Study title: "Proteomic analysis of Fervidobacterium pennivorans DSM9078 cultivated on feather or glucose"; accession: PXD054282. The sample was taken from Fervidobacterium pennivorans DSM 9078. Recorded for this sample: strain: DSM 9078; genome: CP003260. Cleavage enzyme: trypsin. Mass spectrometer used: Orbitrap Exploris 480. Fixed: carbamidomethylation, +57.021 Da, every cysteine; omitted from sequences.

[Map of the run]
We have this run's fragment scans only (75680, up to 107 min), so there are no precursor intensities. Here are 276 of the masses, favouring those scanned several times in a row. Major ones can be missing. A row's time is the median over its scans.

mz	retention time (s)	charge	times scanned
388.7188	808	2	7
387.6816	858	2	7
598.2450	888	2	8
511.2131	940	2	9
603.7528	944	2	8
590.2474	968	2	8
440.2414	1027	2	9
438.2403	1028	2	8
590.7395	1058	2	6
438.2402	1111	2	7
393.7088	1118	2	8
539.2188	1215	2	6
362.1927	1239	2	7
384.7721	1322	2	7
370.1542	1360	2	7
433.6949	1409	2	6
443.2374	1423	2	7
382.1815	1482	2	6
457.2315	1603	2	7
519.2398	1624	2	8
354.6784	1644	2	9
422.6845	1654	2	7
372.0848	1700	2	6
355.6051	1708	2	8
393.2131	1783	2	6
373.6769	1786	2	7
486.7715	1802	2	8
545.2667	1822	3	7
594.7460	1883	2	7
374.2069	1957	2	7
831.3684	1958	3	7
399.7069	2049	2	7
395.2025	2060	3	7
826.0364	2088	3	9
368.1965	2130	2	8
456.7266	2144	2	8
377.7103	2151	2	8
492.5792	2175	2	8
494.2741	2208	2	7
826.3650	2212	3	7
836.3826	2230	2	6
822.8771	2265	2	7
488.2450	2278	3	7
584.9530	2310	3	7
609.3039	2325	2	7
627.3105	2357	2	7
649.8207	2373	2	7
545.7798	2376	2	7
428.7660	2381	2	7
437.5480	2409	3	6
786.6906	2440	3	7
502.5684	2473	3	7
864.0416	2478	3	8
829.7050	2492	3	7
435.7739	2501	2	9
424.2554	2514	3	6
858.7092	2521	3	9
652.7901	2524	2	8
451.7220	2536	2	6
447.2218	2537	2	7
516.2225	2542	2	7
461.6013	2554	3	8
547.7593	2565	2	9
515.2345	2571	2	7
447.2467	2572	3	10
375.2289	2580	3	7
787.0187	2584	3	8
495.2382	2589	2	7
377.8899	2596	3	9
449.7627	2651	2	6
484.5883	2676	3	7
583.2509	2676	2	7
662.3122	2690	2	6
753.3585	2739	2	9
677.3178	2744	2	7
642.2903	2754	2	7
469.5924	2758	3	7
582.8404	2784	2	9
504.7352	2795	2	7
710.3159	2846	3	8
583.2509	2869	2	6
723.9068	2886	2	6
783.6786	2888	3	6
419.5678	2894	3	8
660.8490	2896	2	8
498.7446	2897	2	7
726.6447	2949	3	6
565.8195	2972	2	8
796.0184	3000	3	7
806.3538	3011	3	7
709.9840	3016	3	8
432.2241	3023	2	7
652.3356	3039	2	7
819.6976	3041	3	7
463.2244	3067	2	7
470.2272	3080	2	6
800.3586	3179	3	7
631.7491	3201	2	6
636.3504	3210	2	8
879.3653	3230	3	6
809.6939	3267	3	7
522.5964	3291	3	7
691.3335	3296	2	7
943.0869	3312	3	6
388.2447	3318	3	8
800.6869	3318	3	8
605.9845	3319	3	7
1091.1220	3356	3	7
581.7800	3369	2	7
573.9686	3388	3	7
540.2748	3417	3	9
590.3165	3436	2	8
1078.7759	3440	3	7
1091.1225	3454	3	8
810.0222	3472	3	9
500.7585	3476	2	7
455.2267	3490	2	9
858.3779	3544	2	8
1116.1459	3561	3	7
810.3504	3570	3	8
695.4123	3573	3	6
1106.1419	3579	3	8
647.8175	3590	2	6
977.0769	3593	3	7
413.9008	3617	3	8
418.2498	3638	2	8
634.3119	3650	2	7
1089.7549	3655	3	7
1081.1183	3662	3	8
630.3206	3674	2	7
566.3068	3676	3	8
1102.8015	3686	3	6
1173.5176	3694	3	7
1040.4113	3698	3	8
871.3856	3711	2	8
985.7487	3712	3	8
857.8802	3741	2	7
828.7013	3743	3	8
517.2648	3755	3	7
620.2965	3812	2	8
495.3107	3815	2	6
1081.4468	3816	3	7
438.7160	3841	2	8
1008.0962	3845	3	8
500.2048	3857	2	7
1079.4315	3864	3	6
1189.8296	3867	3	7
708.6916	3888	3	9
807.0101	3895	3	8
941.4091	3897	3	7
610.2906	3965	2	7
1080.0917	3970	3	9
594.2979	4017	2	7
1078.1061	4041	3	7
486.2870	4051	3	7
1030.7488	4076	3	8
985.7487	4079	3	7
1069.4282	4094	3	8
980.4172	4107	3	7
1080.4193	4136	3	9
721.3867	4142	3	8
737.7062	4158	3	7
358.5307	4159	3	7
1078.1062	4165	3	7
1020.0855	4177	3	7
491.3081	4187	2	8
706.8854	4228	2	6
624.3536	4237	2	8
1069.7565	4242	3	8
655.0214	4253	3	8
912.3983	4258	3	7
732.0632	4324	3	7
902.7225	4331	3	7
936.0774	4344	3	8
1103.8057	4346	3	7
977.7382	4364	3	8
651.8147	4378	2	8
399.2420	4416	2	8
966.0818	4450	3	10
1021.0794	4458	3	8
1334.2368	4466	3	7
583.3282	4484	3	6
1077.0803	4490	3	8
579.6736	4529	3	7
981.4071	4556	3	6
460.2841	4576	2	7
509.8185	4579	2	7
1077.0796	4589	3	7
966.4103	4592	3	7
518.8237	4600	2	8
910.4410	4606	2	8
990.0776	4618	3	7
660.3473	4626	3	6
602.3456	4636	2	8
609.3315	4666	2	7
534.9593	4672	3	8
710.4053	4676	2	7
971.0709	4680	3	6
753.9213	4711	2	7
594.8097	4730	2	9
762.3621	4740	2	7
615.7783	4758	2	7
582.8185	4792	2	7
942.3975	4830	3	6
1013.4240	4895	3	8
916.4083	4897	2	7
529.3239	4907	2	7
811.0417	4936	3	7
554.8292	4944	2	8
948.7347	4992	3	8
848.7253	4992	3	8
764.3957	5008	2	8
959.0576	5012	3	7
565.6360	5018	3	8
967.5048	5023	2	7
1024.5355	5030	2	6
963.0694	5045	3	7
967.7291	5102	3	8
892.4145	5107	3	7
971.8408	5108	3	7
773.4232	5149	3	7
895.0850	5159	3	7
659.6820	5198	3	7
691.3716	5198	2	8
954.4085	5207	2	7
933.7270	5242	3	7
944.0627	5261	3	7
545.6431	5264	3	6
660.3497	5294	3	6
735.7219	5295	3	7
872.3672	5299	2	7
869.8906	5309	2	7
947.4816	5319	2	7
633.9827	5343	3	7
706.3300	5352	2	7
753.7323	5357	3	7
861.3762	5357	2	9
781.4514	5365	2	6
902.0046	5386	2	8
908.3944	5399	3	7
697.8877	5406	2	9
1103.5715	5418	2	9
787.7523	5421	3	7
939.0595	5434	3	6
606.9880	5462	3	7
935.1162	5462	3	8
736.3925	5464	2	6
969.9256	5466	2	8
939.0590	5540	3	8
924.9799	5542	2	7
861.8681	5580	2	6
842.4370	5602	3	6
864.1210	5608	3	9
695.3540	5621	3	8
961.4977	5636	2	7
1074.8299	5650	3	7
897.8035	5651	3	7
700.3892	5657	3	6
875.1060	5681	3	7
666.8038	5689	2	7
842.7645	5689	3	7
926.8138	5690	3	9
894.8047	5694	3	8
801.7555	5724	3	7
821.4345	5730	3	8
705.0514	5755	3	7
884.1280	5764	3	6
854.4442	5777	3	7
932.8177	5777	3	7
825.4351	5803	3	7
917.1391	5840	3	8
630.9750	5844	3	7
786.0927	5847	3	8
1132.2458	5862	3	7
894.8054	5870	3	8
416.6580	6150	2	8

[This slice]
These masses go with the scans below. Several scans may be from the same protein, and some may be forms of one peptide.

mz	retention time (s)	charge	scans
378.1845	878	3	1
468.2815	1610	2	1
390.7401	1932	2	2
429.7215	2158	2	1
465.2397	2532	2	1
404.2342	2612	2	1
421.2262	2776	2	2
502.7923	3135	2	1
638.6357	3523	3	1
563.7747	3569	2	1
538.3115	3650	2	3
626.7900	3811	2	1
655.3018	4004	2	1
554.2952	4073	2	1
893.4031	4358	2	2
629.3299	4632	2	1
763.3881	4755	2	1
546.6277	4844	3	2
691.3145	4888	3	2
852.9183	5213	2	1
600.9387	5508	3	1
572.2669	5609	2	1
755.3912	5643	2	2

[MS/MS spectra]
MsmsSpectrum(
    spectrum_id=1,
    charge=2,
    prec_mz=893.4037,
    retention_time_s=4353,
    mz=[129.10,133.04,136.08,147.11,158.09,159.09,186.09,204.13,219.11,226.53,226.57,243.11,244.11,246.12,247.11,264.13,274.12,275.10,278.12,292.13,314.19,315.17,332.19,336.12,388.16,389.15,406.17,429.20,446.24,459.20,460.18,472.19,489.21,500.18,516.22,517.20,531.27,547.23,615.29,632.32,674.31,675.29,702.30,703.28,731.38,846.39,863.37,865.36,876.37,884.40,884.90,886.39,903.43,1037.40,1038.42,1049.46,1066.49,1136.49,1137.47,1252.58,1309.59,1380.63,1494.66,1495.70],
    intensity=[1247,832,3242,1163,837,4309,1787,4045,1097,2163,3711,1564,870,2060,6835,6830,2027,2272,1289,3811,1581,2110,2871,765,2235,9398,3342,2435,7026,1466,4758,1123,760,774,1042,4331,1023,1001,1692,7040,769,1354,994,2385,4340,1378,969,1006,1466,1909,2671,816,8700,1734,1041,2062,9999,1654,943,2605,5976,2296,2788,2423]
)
Marked peaks: 129.10 is y1-H2O, 136.08 is imm. Y, 147.11 is y1, 158.09 is internal NA-CO, 159.09 is imm. W, 186.09 is internal NA, 204.13 is y2, 243.11 is internal NQ, 244.11 is internal GW, 264.13 is a2, 274.12 is b2-H2O, 275.10 is b2-NH3, 278.12 is internal YN, 292.13 is b2, 315.17 is y3-NH3, 332.19 is y3, 336.12 is internal YGD, 388.16 is b3-H2O, 389.15 is b3-NH3, 406.17 is b3, 429.20 is y4-NH3, 446.24 is y4, 459.20 is b4-H2O, 460.18 is b4-NH3, 516.22 is b5-H2O, 517.20 is b5-NH3, 615.29 is y5-NH3, 632.32 is y5, 702.30 is b6-H2O, 703.28 is b6-NH3, 731.38 is y6, 865.36 is b7-H2O, 884.40 is precursor-H2O 2+, 884.90 is precursor-NH3 2+, 886.39 is y8-NH3, 903.43 is y8, 1049.46 is y9-NH3, 1066.49 is y9, 1136.49 is b10-H2O, 1137.47 is b10-NH3, 1252.58 is y10, 1309.59 is y11, 1380.63 is y12, 1494.66 is y13
Interpretation: QYNAGWYGDVWNQGK
ID confidence: 0.99
Lower-ranked matches: none close

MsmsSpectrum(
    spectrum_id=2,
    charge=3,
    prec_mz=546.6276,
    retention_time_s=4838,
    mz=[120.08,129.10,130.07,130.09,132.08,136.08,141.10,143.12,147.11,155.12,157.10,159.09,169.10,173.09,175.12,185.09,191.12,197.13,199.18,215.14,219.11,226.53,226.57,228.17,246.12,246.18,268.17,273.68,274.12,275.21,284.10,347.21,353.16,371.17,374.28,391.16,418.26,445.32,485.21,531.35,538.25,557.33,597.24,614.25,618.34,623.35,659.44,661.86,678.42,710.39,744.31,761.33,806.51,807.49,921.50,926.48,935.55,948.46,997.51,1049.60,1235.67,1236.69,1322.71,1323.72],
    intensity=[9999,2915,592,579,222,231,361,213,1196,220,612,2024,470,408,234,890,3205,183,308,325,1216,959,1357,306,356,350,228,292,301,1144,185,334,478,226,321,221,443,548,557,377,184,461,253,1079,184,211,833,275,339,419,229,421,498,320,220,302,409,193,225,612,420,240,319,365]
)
Marked peaks: 120.08 is imm. F, 129.10 is y1-H2O, 130.09 is y1-NH3, 141.10 is internal AP-CO, 147.11 is y1, 157.10 is internal PS-CO, 159.09 is imm. W, 169.10 is internal AP, 173.09 is internal TA, 185.09 is internal PS, 191.12 is a2, 197.13 is internal LT-H2O, 215.14 is internal LT, 219.11 is b2, 228.17 is internal VK, 246.12 is internal SW-CO, 273.68 is y5 2+, 274.12 is internal SW, 275.21 is y2, 353.16 is internal PSW-H2O, 371.17 is internal PSW, 374.28 is y3, 391.16 is internal NEF, 445.32 is y4, 485.21 is internal PSWN, 614.25 is internal PSWNE, 618.34 is y10 2+, 659.44 is y6, 661.86 is y11 2+, 710.39 is y12 2+, 761.33 is internal PSWNEF, 806.51 is y7, 935.55 is y8, 1049.60 is y9, 1235.67 is y10, 1322.71 is y11, 1323.72 is y11 M+1
Interpretation: FAPSWNEFLTAVKK
ID confidence: 0.99
Lower-ranked matches: none close

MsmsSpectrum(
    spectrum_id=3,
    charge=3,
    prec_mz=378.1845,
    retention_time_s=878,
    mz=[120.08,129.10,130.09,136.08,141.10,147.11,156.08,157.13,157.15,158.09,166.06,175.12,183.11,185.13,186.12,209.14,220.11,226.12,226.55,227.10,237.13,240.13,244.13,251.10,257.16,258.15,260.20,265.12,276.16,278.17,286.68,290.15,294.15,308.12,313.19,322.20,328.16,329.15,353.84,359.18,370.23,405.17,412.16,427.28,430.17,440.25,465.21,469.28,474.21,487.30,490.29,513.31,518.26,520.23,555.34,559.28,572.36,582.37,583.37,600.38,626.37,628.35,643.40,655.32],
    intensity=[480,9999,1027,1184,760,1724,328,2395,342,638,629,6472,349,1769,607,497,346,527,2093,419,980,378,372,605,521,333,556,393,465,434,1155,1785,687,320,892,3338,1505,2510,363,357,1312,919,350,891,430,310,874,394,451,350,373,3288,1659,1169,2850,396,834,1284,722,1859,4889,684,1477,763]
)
Marked peaks: 136.08 is imm. Y, 158.09 is y1-NH3, 175.12 is y1, 186.12 is b2, 290.15 is y2, 328.16 is y5 2+, 359.18 is y8 3+, 405.17 is y3, 412.16 is internal EYH-H2O, 430.17 is internal EYH, 465.21 is y7-H2O 2+, 474.21 is y7 2+, 518.26 is y4, 655.32 is y5
Interpretation: GKEYHLDDR
ID confidence: 0.99
Lower-ranked matches: none close

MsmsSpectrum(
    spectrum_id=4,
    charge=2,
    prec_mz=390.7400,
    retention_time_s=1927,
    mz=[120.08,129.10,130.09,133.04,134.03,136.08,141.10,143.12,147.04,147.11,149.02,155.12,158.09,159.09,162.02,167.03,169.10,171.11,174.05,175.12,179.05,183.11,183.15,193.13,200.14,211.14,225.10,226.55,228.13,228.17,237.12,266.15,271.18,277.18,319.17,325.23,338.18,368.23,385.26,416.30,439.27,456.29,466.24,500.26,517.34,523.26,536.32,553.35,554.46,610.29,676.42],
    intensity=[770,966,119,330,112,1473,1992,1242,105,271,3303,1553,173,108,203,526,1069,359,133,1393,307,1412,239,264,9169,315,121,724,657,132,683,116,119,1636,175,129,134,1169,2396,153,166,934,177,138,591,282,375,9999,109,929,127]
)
Marked peaks: 141.10 is internal PA-CO, 158.09 is y1-NH3, 169.10 is internal PA, 175.12 is y1, 200.14 is a2, 211.14 is internal IP, 228.13 is b2, 266.15 is internal PAP, 271.18 is y2-NH3, 277.18 is y5 2+, 368.23 is y3-NH3, 385.26 is y3, 439.27 is y4-NH3, 456.29 is y4, 536.32 is y5-NH3, 553.35 is y5
Interpretation: NIPAPIR
ID confidence: 0.55
Lower-ranked matches: none close

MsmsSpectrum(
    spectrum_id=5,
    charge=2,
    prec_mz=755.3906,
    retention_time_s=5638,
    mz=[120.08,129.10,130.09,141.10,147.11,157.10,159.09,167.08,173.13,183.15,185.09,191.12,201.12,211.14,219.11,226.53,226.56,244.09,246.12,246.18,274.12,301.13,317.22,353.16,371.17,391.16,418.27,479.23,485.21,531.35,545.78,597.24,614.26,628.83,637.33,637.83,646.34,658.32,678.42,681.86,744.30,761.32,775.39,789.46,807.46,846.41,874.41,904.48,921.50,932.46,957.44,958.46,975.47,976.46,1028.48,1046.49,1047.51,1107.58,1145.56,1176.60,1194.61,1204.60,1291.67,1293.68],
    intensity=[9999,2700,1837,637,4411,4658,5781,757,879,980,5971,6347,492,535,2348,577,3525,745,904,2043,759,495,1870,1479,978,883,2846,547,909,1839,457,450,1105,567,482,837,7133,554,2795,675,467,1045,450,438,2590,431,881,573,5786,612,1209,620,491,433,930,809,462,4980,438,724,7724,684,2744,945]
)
Relative to scan 2, this peptide measures about 128.09 Da lighter. Shared peaks include scan 2's b2 and y1. Moved by the same mass: scan 2's y3 to 246.18 (y2 here), y4 to 317.22 (y3 here), y6 to 531.35 (y5 here), y7 to 678.42 (y6 here), y8 to 807.46 (y7 here).
Marked peaks: 120.08 is imm. F, 129.10 is y1-H2O, 130.09 is y1-NH3, 147.11 is y1, 157.10 is internal PS-CO, 159.09 is imm. W, 167.08 is internal PS-H2O, 185.09 is internal PS, 191.12 is a2, 219.11 is b2, 244.09 is internal NE, 246.12 is internal SW-CO, 246.18 is y2, 274.12 is internal SW, 301.13 is internal WN, 317.22 is y3, 353.16 is internal PSW-H2O, 371.17 is internal PSW, 391.16 is internal NEF, 418.27 is y4, 485.21 is internal PSWN, 531.35 is y5, 545.78 is y9-NH3 2+, 614.26 is internal PSWNE, 637.33 is y11-H2O 2+, 637.83 is y11-NH3 2+, 646.34 is y11 2+, 678.42 is y6, 681.86 is y12 2+, 761.32 is internal PSWNEF, 789.46 is y7-H2O, 807.46 is y7, 904.48 is y8-NH3, 921.50 is y8, 1107.58 is y9, 1176.60 is y10-H2O, 1194.61 is y10, 1291.67 is y11
Interpretation: FAPSWNEFLTAVK
ID confidence: 0.99
Lower-ranked matches: none close

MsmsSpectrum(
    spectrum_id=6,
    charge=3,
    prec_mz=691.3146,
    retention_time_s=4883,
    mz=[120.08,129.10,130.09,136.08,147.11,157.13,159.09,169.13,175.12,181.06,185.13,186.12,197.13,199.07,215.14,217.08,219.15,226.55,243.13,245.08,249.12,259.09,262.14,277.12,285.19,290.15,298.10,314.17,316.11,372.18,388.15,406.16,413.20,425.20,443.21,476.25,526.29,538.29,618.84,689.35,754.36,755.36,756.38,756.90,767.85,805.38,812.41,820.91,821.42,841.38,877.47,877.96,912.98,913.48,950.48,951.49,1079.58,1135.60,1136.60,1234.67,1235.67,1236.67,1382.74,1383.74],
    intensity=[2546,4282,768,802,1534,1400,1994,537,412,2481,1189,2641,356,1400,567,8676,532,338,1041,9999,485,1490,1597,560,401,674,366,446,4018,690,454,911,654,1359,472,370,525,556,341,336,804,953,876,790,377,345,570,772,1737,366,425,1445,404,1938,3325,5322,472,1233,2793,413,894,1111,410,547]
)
Marked peaks: 120.08 is imm. F, 136.08 is imm. Y, 159.09 is imm. W, 175.12 is y1, 290.15 is y2, 388.15 is y3-NH3, 767.85 is y12 2+, 841.38 is y13 2+
Interpretation: FGWFTWDGKEYHLDDR
ID confidence: 0.90
Lower-ranked matches: none close
Probably mixed in: DEALEEFVGKPVSEIYDK [z=3] - 147.11 is y1, 245.08 is b2, 262.14 is y2, 316.11 is b3, 425.20 is y3, 538.29 is y4, 754.36 is y6, 950.48 is y8, 1135.60 is y10, 1234.67 is y11

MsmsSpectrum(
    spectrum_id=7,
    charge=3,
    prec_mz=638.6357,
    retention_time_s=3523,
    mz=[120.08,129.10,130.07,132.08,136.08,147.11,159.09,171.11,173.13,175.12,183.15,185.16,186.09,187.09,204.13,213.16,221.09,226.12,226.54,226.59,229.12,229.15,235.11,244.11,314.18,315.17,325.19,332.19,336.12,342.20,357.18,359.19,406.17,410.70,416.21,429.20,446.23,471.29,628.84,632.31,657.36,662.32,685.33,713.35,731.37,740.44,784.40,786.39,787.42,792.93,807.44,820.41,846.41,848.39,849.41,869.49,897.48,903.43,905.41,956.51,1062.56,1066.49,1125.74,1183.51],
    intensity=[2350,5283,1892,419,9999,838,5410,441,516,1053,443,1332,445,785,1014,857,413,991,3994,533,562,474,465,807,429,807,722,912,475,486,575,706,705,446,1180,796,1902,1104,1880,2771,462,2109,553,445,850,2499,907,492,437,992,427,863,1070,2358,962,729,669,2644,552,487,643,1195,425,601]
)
Compared with scan 1, this peptide measures about 128.09 Da heavier. Shared peaks include that scan's y1, y2, y3, y4, y5, y8 and y9.
Marked peaks: 120.08 is b2-H2O 2+, 129.10 is y1-H2O, 136.08 is imm. Y, 147.11 is y1, 159.09 is imm. W, 186.09 is internal NA, 204.13 is y2, 221.09 is internal YG, 244.11 is internal GW, 314.18 is y3-H2O, 315.17 is y3-NH3, 332.19 is y3, 336.12 is internal YGD, 406.17 is internal QYN, 429.20 is y4-NH3, 446.23 is y4, 632.31 is y5, 662.32 is b6, 846.41 is y7, 903.43 is y8, 1066.49 is y9, 1183.51 is b10
Interpretation: KQYNAGWYGDVWNQGK
ID confidence: 0.99
Lower-ranked matches: none close

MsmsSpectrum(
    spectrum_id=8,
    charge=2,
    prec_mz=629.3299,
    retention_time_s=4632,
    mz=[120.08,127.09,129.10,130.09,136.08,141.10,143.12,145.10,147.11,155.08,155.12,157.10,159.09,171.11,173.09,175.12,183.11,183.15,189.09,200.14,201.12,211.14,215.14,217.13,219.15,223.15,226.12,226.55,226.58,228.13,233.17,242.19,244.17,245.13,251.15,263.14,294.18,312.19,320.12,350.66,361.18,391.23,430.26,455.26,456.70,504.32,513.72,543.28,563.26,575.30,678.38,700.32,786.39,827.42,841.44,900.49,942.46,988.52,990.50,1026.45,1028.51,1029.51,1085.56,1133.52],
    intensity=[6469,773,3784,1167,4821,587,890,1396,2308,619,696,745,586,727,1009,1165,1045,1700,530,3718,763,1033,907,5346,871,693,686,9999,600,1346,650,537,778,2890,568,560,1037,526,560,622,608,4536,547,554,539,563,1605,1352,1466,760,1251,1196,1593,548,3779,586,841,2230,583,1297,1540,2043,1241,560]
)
Marked peaks: 120.08 is imm. F, 129.10 is y1-H2O, 130.09 is y1-NH3, 136.08 is imm. Y, 145.10 is a2, 147.11 is y1, 155.08 is b2-H2O, 173.09 is b2, 294.18 is y2, 391.23 is y3, 504.32 is y4, 543.28 is y9 2+, 678.38 is y6, 841.44 is y7, 988.52 is y8, 1085.56 is y9
Interpretation: ATPFYSSLPFK
ID confidence: 0.99
Lower-ranked matches: none close

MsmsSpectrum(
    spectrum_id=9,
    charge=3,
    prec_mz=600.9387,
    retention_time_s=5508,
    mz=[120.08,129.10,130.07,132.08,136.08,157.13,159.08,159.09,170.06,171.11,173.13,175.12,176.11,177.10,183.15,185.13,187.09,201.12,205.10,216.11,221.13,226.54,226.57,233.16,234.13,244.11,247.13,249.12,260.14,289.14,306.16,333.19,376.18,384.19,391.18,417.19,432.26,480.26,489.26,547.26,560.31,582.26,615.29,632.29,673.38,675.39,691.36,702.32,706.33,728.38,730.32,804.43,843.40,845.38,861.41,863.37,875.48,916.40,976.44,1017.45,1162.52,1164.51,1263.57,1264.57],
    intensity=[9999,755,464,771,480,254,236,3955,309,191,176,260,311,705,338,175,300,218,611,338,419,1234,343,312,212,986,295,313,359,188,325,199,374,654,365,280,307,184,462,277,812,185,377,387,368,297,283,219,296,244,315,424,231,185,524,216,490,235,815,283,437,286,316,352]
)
Marked peaks: 120.08 is imm. F, 136.08 is imm. Y, 159.09 is imm. W, 177.10 is a2, 187.09 is b2-H2O, 205.10 is b2, 216.11 is internal GW-CO, 221.13 is internal FT-CO, 244.11 is internal GW, 247.13 is y2, 249.12 is internal FT, 384.19 is y3, 391.18 is b3, 632.29 is y10 2+, 843.40 is y7-H2O, 861.41 is y7, 976.44 is y8, 1162.52 is y9, 1263.57 is y10, 1264.57 is y10 M+1
Interpretation: FGWFTWDGKEYHLD
ID confidence: 0.99
Lower-ranked matches: none close

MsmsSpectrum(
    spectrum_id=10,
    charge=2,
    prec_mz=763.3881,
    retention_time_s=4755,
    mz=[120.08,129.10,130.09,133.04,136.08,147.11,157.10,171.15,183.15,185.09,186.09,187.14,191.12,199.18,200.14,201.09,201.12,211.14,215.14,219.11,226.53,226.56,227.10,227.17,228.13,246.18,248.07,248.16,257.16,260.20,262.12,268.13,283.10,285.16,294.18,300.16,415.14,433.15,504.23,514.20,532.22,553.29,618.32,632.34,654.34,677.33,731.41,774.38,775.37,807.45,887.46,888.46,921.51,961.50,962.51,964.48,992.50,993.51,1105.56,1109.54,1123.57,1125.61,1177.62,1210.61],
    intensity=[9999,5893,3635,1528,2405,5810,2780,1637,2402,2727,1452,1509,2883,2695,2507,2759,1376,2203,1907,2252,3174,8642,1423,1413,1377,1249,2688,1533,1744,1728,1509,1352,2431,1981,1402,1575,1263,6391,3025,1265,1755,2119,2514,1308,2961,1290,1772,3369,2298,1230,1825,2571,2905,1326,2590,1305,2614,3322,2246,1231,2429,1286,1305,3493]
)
Relative to scan 5, this peptide measures about 16.00 Da heavier. Shared peaks include that scan's b2, y1, y2, y7 and y8. Shifted by that mass, divided by the ion's charge: that scan's y9 to 1123.57, y10 to 1210.61, y11 2+ to 654.34.
Marked peaks: 120.08 is imm. F, 129.10 is y1-H2O, 130.09 is y1-NH3, 147.11 is y1, 191.12 is a2, 219.11 is b2, 246.18 is y2, 553.29 is y9-H2O 2+, 654.34 is y11 2+, 807.45 is y7, 921.51 is y8, 1105.56 is y9-H2O, 1123.57 is y9, 1210.61 is y10
Interpretation: FAPSW[+15.9949]NEFLTAVK
ID confidence: 0.90
Lower-ranked matches: none close

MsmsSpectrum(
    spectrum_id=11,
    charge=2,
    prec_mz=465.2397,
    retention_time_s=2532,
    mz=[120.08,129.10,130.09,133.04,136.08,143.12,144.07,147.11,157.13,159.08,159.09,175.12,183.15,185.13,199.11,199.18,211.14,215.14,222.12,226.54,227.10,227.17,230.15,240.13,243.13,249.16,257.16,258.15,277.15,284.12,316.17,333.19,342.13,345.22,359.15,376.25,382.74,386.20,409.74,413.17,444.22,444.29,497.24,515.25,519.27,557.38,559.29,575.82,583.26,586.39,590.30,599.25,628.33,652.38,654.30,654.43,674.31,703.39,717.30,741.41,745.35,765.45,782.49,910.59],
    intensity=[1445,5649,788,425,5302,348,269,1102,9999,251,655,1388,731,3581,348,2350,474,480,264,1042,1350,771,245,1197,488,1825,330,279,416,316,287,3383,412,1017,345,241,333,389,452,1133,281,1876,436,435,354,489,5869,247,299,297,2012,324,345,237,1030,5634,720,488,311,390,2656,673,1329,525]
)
Marked peaks: 129.10 is y1-H2O, 130.09 is y1-NH3, 147.11 is y1, 157.13 is a2, 159.09 is imm. W, 185.13 is b2, 284.12 is internal ADP, 316.17 is y2-NH3, 333.19 is y2, 342.13 is internal DPE, 444.22 is y3-H2O, 559.29 is y4, 674.31 is y5, 745.35 is y6
Interpretation: ALADPEWK
ID confidence: 0.99
Lower-ranked matches: none close

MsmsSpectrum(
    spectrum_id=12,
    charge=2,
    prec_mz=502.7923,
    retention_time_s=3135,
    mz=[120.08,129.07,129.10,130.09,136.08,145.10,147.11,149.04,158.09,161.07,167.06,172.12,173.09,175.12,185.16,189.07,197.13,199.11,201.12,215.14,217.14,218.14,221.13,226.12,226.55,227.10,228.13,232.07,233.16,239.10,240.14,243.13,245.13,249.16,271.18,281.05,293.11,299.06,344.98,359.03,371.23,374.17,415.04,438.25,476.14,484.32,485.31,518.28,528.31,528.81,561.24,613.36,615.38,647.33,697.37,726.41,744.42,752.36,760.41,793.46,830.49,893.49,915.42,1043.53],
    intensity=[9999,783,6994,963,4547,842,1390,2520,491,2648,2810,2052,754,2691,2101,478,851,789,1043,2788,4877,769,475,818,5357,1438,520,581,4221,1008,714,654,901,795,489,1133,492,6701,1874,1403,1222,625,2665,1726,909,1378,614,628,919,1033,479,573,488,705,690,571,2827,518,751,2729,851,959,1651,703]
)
Marked peaks: 120.08 is imm. F, 129.10 is y1-H2O, 130.09 is y1-NH3, 147.11 is y1, 201.12 is y2-NH3, 233.16 is a2, 615.38 is y6, 726.41 is y7-H2O, 744.42 is y7
Interpretation: FIEAVNIAK
ID confidence: 0.70
Lower-ranked matches: none close

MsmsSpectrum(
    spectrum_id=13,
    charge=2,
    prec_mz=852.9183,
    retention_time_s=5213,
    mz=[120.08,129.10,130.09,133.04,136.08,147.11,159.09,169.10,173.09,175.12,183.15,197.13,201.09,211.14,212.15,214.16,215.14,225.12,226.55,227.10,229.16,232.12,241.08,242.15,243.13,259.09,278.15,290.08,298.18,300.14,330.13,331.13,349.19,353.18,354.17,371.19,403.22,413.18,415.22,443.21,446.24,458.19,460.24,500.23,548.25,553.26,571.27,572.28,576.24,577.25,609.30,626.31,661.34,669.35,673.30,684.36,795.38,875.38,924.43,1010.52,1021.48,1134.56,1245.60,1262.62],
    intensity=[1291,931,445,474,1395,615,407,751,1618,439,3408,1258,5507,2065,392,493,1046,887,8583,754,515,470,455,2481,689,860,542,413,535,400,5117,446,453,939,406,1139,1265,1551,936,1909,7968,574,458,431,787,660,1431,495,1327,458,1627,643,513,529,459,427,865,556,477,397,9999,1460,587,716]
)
Marked peaks: 129.10 is y1-H2O, 130.09 is y1-NH3, 136.08 is imm. Y, 147.11 is y1, 159.09 is imm. W, 169.10 is internal PA, 173.09 is a2, 183.15 is internal IP-CO, 201.09 is b2, 211.14 is internal IP, 214.16 is internal IQ-CO, 215.14 is internal EI-CO, 225.12 is internal EI-H2O, 227.10 is internal PE, 241.08 is internal EE-H2O, 242.15 is internal IQ, 243.13 is internal EI, 259.09 is internal EE, 278.15 is y2, 300.14 is internal PAM, 330.13 is b3, 349.19 is y3, 353.18 is internal EIQ-H2O, 371.19 is internal EIQ, 413.18 is internal PEW, 415.22 is a4, 443.21 is b4, 446.24 is y4, 500.23 is internal EEIQ, 553.26 is b5-H2O, 571.27 is b5, 609.30 is y5, 673.30 is internal PEWYP, 684.36 is b6, 795.38 is y6, 924.43 is y7, 1021.48 is y8, 1134.56 is y9, 1245.60 is y10-NH3, 1262.62 is y10
Interpretation: AEEIQIPEWYPAMK
ID confidence: 0.99
Lower-ranked matches: none close

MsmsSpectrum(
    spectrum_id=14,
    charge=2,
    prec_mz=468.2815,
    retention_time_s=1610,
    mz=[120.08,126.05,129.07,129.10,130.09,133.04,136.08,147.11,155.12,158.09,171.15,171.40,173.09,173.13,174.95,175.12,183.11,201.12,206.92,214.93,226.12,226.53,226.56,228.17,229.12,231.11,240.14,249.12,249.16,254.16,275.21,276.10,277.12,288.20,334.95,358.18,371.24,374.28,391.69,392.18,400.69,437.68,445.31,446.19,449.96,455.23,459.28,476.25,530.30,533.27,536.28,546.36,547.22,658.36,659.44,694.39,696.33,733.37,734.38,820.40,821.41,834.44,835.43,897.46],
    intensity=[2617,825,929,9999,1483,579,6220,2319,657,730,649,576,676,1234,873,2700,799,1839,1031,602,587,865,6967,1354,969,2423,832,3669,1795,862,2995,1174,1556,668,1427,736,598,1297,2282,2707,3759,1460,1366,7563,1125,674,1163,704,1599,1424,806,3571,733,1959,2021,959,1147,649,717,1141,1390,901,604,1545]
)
Relative to scan 2, this peptide measures about 702.31 Da lighter. Shared peaks include that scan's y1, y2, y3, y4 and y6.
Marked peaks: 120.08 is imm. F, 129.10 is y1-H2O, 130.09 is y1-NH3, 147.11 is y1, 249.12 is a2, 275.21 is y2, 277.12 is b2, 374.28 is y3, 445.31 is y4, 459.28 is precursor-H2O 2+, 546.36 is y5, 659.44 is y6
Interpretation: EFLTAVKK
ID confidence: 0.99
Lower-ranked matches: none close

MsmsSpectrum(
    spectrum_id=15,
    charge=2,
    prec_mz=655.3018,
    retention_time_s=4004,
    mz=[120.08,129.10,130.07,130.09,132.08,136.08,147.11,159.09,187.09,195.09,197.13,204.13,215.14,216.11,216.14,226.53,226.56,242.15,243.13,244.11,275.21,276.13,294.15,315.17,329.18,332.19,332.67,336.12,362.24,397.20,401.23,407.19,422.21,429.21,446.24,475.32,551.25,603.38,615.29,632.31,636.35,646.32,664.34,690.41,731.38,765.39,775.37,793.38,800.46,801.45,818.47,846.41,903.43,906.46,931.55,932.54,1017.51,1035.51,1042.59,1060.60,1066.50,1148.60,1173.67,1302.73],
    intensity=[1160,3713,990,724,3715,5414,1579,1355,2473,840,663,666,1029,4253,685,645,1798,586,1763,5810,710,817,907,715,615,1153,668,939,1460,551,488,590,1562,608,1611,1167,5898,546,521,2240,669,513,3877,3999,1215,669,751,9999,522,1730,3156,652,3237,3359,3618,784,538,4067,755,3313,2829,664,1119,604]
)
Relative to scan 1, this peptide measures about 476.20 Da lighter. The peaks in common include scan 1's y1, y2, y3, y4, y5, y6, y8 and y9.
Marked peaks: 129.10 is y1-H2O, 130.09 is y1-NH3, 136.08 is imm. Y, 147.11 is y1, 159.09 is imm. W, 204.13 is y2, 216.11 is a2, 244.11 is b2, 315.17 is y3-NH3, 332.19 is y3, 336.12 is internal YGD, 429.21 is y4-NH3, 446.24 is y4, 615.29 is y5-NH3, 632.31 is y5, 731.38 is y6, 846.41 is y7, 903.43 is y8, 1066.50 is y9
Interpretation: GWYGDVWNQGK
ID confidence: 0.99
Lower-ranked matches: none close

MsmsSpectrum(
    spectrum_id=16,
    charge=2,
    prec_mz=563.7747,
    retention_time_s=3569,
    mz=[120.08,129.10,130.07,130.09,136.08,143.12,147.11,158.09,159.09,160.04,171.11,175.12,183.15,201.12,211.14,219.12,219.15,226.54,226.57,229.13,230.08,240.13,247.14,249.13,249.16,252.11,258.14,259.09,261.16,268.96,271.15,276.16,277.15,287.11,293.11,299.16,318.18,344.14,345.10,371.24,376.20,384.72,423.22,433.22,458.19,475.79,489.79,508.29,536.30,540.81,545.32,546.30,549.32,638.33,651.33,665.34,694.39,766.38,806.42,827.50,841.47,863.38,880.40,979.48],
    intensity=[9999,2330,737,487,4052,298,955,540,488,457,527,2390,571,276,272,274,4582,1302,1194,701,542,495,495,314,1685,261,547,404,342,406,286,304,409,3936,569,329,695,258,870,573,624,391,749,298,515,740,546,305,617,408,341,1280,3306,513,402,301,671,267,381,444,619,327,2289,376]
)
Marked peaks: 120.08 is imm. F, 129.10 is y1-H2O, 130.09 is y1-NH3, 147.11 is y1, 219.15 is a2, 247.14 is b2, 258.14 is y2-H2O, 276.16 is y2, 344.14 is internal DDL, 345.10 is internal NDD, 423.22 is y3, 458.19 is internal NDDL, 536.30 is y4, 651.33 is y5, 863.38 is y7-NH3, 880.40 is y7, 979.48 is y8
Interpretation: FVNDDLFEK
ID confidence: 0.99
Lower-ranked matches: none close

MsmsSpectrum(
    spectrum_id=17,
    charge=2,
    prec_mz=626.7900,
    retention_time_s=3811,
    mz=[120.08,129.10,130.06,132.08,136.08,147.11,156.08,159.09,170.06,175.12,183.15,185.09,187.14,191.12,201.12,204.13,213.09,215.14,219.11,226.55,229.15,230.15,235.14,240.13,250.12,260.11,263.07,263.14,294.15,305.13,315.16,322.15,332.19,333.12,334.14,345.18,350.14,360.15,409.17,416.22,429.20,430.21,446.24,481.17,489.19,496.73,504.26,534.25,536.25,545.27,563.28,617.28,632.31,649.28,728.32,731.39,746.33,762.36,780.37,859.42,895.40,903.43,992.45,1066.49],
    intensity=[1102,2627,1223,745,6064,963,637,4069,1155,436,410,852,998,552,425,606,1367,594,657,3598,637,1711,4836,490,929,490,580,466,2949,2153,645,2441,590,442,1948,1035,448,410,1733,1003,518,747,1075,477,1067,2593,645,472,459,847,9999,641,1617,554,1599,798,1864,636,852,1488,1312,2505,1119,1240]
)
Compared with scan 15, the neutral mass is about 57.02 Da lighter. Shared peaks include that scan's y1, y2, y3, y4, y5, y6, y8 and y9.
Marked peaks: 129.10 is y1-H2O, 136.08 is imm. Y, 147.11 is y1, 159.09 is imm. W, 204.13 is y2, 315.16 is y3-NH3, 322.15 is a2, 332.19 is y3, 350.14 is b2, 446.24 is y4, 632.31 is y5, 731.39 is y6, 903.43 is y8, 1066.49 is y9
Interpretation: WYGDVWNQGK
ID confidence: 0.99
Lower-ranked matches: none close

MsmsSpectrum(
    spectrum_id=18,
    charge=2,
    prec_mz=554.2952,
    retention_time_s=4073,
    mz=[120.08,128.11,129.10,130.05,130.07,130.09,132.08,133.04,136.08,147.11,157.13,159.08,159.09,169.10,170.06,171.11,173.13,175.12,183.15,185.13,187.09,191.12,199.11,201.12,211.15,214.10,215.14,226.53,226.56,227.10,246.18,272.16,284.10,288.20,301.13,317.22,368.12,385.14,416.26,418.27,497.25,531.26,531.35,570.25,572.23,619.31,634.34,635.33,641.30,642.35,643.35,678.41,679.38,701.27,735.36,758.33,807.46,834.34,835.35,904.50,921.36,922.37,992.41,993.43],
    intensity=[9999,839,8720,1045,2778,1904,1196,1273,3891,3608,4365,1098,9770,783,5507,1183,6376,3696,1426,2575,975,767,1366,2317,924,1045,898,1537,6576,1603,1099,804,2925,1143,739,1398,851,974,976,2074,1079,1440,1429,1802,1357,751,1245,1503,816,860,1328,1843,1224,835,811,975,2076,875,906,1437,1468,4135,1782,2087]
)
Against scan 5, this peptide measures about 402.19 Da lighter. Recurring here: that scan's y1, y2, y3, y4, y5, y6 and y7.
Marked peaks: 120.08 is imm. F, 129.10 is y1-H2O, 130.09 is y1-NH3, 147.11 is y1, 159.09 is imm. W, 201.12 is y4-NH3 2+, 246.18 is y2, 284.10 is b2-NH3, 301.13 is b2, 317.22 is y3, 418.27 is y4, 531.35 is y5, 678.41 is y6, 807.46 is y7
Interpretation: WNEFLTAVK
ID confidence: 0.99
Lower-ranked matches: none close

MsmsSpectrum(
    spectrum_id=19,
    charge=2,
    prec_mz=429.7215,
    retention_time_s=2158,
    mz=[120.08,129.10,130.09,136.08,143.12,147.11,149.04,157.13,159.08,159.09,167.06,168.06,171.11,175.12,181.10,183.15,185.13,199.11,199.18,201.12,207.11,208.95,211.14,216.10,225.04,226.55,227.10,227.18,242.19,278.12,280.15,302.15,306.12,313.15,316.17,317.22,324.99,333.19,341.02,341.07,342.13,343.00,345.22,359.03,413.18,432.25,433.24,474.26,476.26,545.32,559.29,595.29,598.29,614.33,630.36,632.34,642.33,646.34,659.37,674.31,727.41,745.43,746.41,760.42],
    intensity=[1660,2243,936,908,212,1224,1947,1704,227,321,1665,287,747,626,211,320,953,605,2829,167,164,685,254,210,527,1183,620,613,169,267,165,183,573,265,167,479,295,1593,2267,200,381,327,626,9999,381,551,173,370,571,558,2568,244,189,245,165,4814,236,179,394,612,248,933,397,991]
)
Against scan 11, this peptide measures about 71.04 Da lighter. Recurring here: that scan's y1, y2, y4 and y5.
Marked peaks: 129.10 is y1-H2O, 130.09 is y1-NH3, 147.11 is y1, 157.13 is a2, 159.09 is imm. W, 185.13 is b2, 280.15 is y4 2+, 316.17 is y2-NH3, 333.19 is y2, 559.29 is y4, 674.31 is y5
Interpretation: LADPEWK
ID confidence: 0.90
Lower-ranked matches: none close

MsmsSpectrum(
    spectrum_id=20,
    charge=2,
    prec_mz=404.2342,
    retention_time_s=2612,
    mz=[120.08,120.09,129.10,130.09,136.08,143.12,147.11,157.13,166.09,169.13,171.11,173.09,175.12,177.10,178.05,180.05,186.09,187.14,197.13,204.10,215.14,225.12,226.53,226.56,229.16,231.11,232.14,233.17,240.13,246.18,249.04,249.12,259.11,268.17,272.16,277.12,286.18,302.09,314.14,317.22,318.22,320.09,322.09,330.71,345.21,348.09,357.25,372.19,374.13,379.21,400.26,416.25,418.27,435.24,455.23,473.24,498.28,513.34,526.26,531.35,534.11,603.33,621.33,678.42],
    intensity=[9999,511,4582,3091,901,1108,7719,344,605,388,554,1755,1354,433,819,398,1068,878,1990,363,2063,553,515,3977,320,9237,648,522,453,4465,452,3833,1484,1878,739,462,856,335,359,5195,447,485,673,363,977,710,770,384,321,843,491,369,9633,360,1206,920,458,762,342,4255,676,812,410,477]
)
Relative to scan 14, the neutral mass is about 128.09 Da lighter. Shared peaks include that scan's b2 and y1. Moved by the same mass: scan 14's y3 to 246.18 (y2 here), y4 to 317.22 (y3 here), y5 to 418.27 (y4 here), y6 to 531.35 (y5 here).
Marked peaks: 120.08 is imm. F, 129.10 is y1-H2O, 130.09 is y1-NH3, 143.12 is internal AV-CO, 147.11 is y1, 171.11 is internal AV, 173.09 is internal TA, 187.14 is internal LT-CO, 197.13 is internal LT-H2O, 215.14 is internal LT, 229.16 is y2-NH3, 246.18 is y2, 249.12 is a2, 259.11 is b2-H2O, 268.17 is internal LTA-H2O, 272.16 is internal TAV, 277.12 is b2, 286.18 is internal LTA, 317.22 is y3, 330.71 is y6-H2O 2+, 372.19 is b3-H2O, 400.26 is y4-H2O, 418.27 is y4, 473.24 is b4-H2O, 513.34 is y5-H2O, 531.35 is y5, 678.42 is y6
Interpretation: EFLTAVK
ID confidence: 0.99
Lower-ranked matches: none close

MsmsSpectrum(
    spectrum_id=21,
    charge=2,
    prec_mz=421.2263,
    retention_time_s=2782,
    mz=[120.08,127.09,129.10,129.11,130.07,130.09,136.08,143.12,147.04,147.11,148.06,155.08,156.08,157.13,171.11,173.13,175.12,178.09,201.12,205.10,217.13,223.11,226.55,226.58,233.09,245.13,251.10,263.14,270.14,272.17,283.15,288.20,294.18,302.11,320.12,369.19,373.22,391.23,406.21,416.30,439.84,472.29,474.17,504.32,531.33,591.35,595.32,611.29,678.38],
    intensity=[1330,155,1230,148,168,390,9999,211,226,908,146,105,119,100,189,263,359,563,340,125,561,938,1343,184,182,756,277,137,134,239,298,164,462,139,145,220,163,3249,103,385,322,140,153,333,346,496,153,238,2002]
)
Against scan 8, this peptide measures about 416.21 Da lighter. The peaks in common include that scan's y1, y2, y3, y4 and y6.
Marked peaks: 120.08 is imm. F, 129.10 is y1-H2O, 130.09 is y1-NH3, 136.08 is imm. Y, 147.11 is y1, 173.13 is internal SL-CO, 201.12 is internal SL, 217.13 is internal PF-CO, 223.11 is a2, 233.09 is b2-H2O, 245.13 is internal PF, 251.10 is b2, 294.18 is y2, 320.12 is b3-H2O, 373.22 is y3-H2O, 391.23 is y3, 504.32 is y4, 591.35 is y5, 678.38 is y6
Interpretation: YSSLPFK
ID confidence: 0.99
Lower-ranked matches: none close

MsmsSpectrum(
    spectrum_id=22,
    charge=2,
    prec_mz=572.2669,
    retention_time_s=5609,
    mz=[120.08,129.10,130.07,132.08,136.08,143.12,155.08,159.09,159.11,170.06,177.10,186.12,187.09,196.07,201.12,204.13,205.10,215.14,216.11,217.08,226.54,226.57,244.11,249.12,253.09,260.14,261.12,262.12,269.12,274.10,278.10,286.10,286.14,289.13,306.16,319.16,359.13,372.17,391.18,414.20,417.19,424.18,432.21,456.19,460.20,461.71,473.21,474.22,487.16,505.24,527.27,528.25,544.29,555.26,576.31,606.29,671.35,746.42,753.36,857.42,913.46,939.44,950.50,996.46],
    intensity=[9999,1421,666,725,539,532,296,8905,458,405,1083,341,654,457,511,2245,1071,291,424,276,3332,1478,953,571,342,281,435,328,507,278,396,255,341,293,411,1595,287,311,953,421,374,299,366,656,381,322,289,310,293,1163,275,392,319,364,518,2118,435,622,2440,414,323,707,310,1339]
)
Relative to scan 9, the neutral mass is about 657.28 Da lighter. The peaks in common include scan 9's b2 and b3. Shifted by that mass: that scan's y7 to 204.13 (y2 here), y8 to 319.16 (y3 here), y9 to 505.24 (y4 here), y10 to 606.29 (y5 here).
Marked peaks: 120.08 is imm. F, 129.10 is y1-H2O, 159.09 is imm. W, 177.10 is a2, 186.12 is y2-H2O, 187.09 is b2-H2O, 204.13 is y2, 205.10 is b2, 216.11 is internal GW-CO, 244.11 is internal GW, 249.12 is internal FT, 319.16 is y3, 359.13 is internal WDG, 391.18 is b3, 461.71 is y7-NH3 2+, 505.24 is y4, 606.29 is y5, 753.36 is y6, 939.44 is y7, 996.46 is y8
Interpretation: FGWFTWDGK
ID confidence: 0.99
Lower-ranked matches: none close

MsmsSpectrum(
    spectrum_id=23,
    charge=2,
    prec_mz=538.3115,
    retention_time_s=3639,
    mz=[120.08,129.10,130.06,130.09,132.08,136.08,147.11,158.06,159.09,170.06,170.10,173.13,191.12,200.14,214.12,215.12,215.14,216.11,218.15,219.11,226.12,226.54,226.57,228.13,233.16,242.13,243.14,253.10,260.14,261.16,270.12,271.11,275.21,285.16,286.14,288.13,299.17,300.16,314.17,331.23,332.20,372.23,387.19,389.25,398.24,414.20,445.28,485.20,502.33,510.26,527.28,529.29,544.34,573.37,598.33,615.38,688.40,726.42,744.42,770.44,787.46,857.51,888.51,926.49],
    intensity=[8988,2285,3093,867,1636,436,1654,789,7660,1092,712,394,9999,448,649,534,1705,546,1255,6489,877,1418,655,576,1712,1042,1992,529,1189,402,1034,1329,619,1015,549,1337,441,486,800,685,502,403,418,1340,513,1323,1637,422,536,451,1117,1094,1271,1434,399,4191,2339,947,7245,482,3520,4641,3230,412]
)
Marked peaks: 120.08 is imm. F, 129.10 is y1-H2O, 130.09 is y1-NH3, 147.11 is y1, 191.12 is a2, 200.14 is y2-H2O, 214.12 is internal VN, 218.15 is y2, 219.11 is b2, 228.13 is internal NI, 233.16 is internal FI-CO, 261.16 is internal FI, 285.16 is internal AVN, 299.17 is internal NIA, 300.16 is internal EAV, 314.17 is internal IEA, 331.23 is y3, 332.20 is b3, 398.24 is internal AVNI, 414.20 is internal EAVN, 445.28 is y4, 544.34 is y5, 615.38 is y6, 726.42 is y7-H2O, 744.42 is y7, 857.51 is y8
Interpretation: AFIEAVNIAK
ID confidence: 0.99
Lower-ranked matches: none close

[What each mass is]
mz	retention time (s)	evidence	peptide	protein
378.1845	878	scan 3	GKEYHLDDR	Carbohydrate ABC transporter substrate-binding protein, CUT1 family (H9UBN8)
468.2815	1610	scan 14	EFLTAVKK	Carbohydrate ABC transporter substrate-binding protein, CUT1 family (H9UBN8)
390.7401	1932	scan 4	NIPAPIR (uncertain)	Carbohydrate ABC transporter substrate-binding protein, CUT1 family (H9UBN8), if the peptide is right
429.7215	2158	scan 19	LADPEWK	Carbohydrate ABC transporter substrate-binding protein, CUT1 family (H9UBN8)
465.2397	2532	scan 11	ALADPEWK	Carbohydrate ABC transporter substrate-binding protein, CUT1 family (H9UBN8)
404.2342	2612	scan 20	EFLTAVK	Carbohydrate ABC transporter substrate-binding protein, CUT1 family (H9UBN8)
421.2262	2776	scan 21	YSSLPFK	Carbohydrate ABC transporter substrate-binding protein, CUT1 family (H9UBN8)
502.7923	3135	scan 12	FIEAVNIAK (uncertain)	Carbohydrate ABC transporter substrate-binding protein, CUT1 family (H9UBN8), if the peptide is right
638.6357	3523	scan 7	KQYNAGWYGDVWNQGK	Carbohydrate ABC transporter substrate-binding protein, CUT1 family (H9UBN8)
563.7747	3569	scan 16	FVNDDLFEK	Carbohydrate ABC transporter substrate-binding protein, CUT1 family (H9UBN8)
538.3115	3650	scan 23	AFIEAVNIAK	Carbohydrate ABC transporter substrate-binding protein, CUT1 family (H9UBN8)
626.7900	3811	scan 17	WYGDVWNQGK	Carbohydrate ABC transporter substrate-binding protein, CUT1 family (H9UBN8)
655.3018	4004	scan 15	GWYGDVWNQGK	Carbohydrate ABC transporter substrate-binding protein, CUT1 family (H9UBN8)
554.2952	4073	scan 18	WNEFLTAVK	Carbohydrate ABC transporter substrate-binding protein, CUT1 family (H9UBN8)
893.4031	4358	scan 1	QYNAGWYGDVWNQGK	Carbohydrate ABC transporter substrate-binding protein, CUT1 family (H9UBN8)
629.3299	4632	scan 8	ATPFYSSLPFK	Carbohydrate ABC transporter substrate-binding protein, CUT1 family (H9UBN8)
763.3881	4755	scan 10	FAPSW[+15.9949]NEFLTAVK	Carbohydrate ABC transporter substrate-binding protein, CUT1 family (H9UBN8)
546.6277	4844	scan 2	FAPSWNEFLTAVKK	Carbohydrate ABC transporter substrate-binding protein, CUT1 family (H9UBN8)
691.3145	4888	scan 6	FGWFTWDGKEYHLDDR	Carbohydrate ABC transporter substrate-binding protein, CUT1 family (H9UBN8)
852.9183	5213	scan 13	AEEIQIPEWYPAMK	Carbohydrate ABC transporter substrate-binding protein, CUT1 family (H9UBN8)
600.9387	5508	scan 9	FGWFTWDGKEYHLD	Carbohydrate ABC transporter substrate-binding protein, CUT1 family (H9UBN8)
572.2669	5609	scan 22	FGWFTWDGK	Carbohydrate ABC transporter substrate-binding protein, CUT1 family (H9UBN8)
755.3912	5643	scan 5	FAPSWNEFLTAVK	Carbohydrate ABC transporter substrate-binding protein, CUT1 family (H9UBN8)

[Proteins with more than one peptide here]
- Scans 1, 2, 3, 5, 6, 7, 8, 9, 10, 11, 13, 14, 15, 16, 17, 18, 19, 20, 21, 22 and 23: 20 peptides of Carbohydrate ABC transporter substrate-binding protein, CUT1 family (Ferpe_0815, H9UBN8). These scans cover residues 98-105, 134-142, 150-163, 175-188, 192-217, 235-250 and 260-270 of its 434 residues. Scans 4 and 12 may belong here too.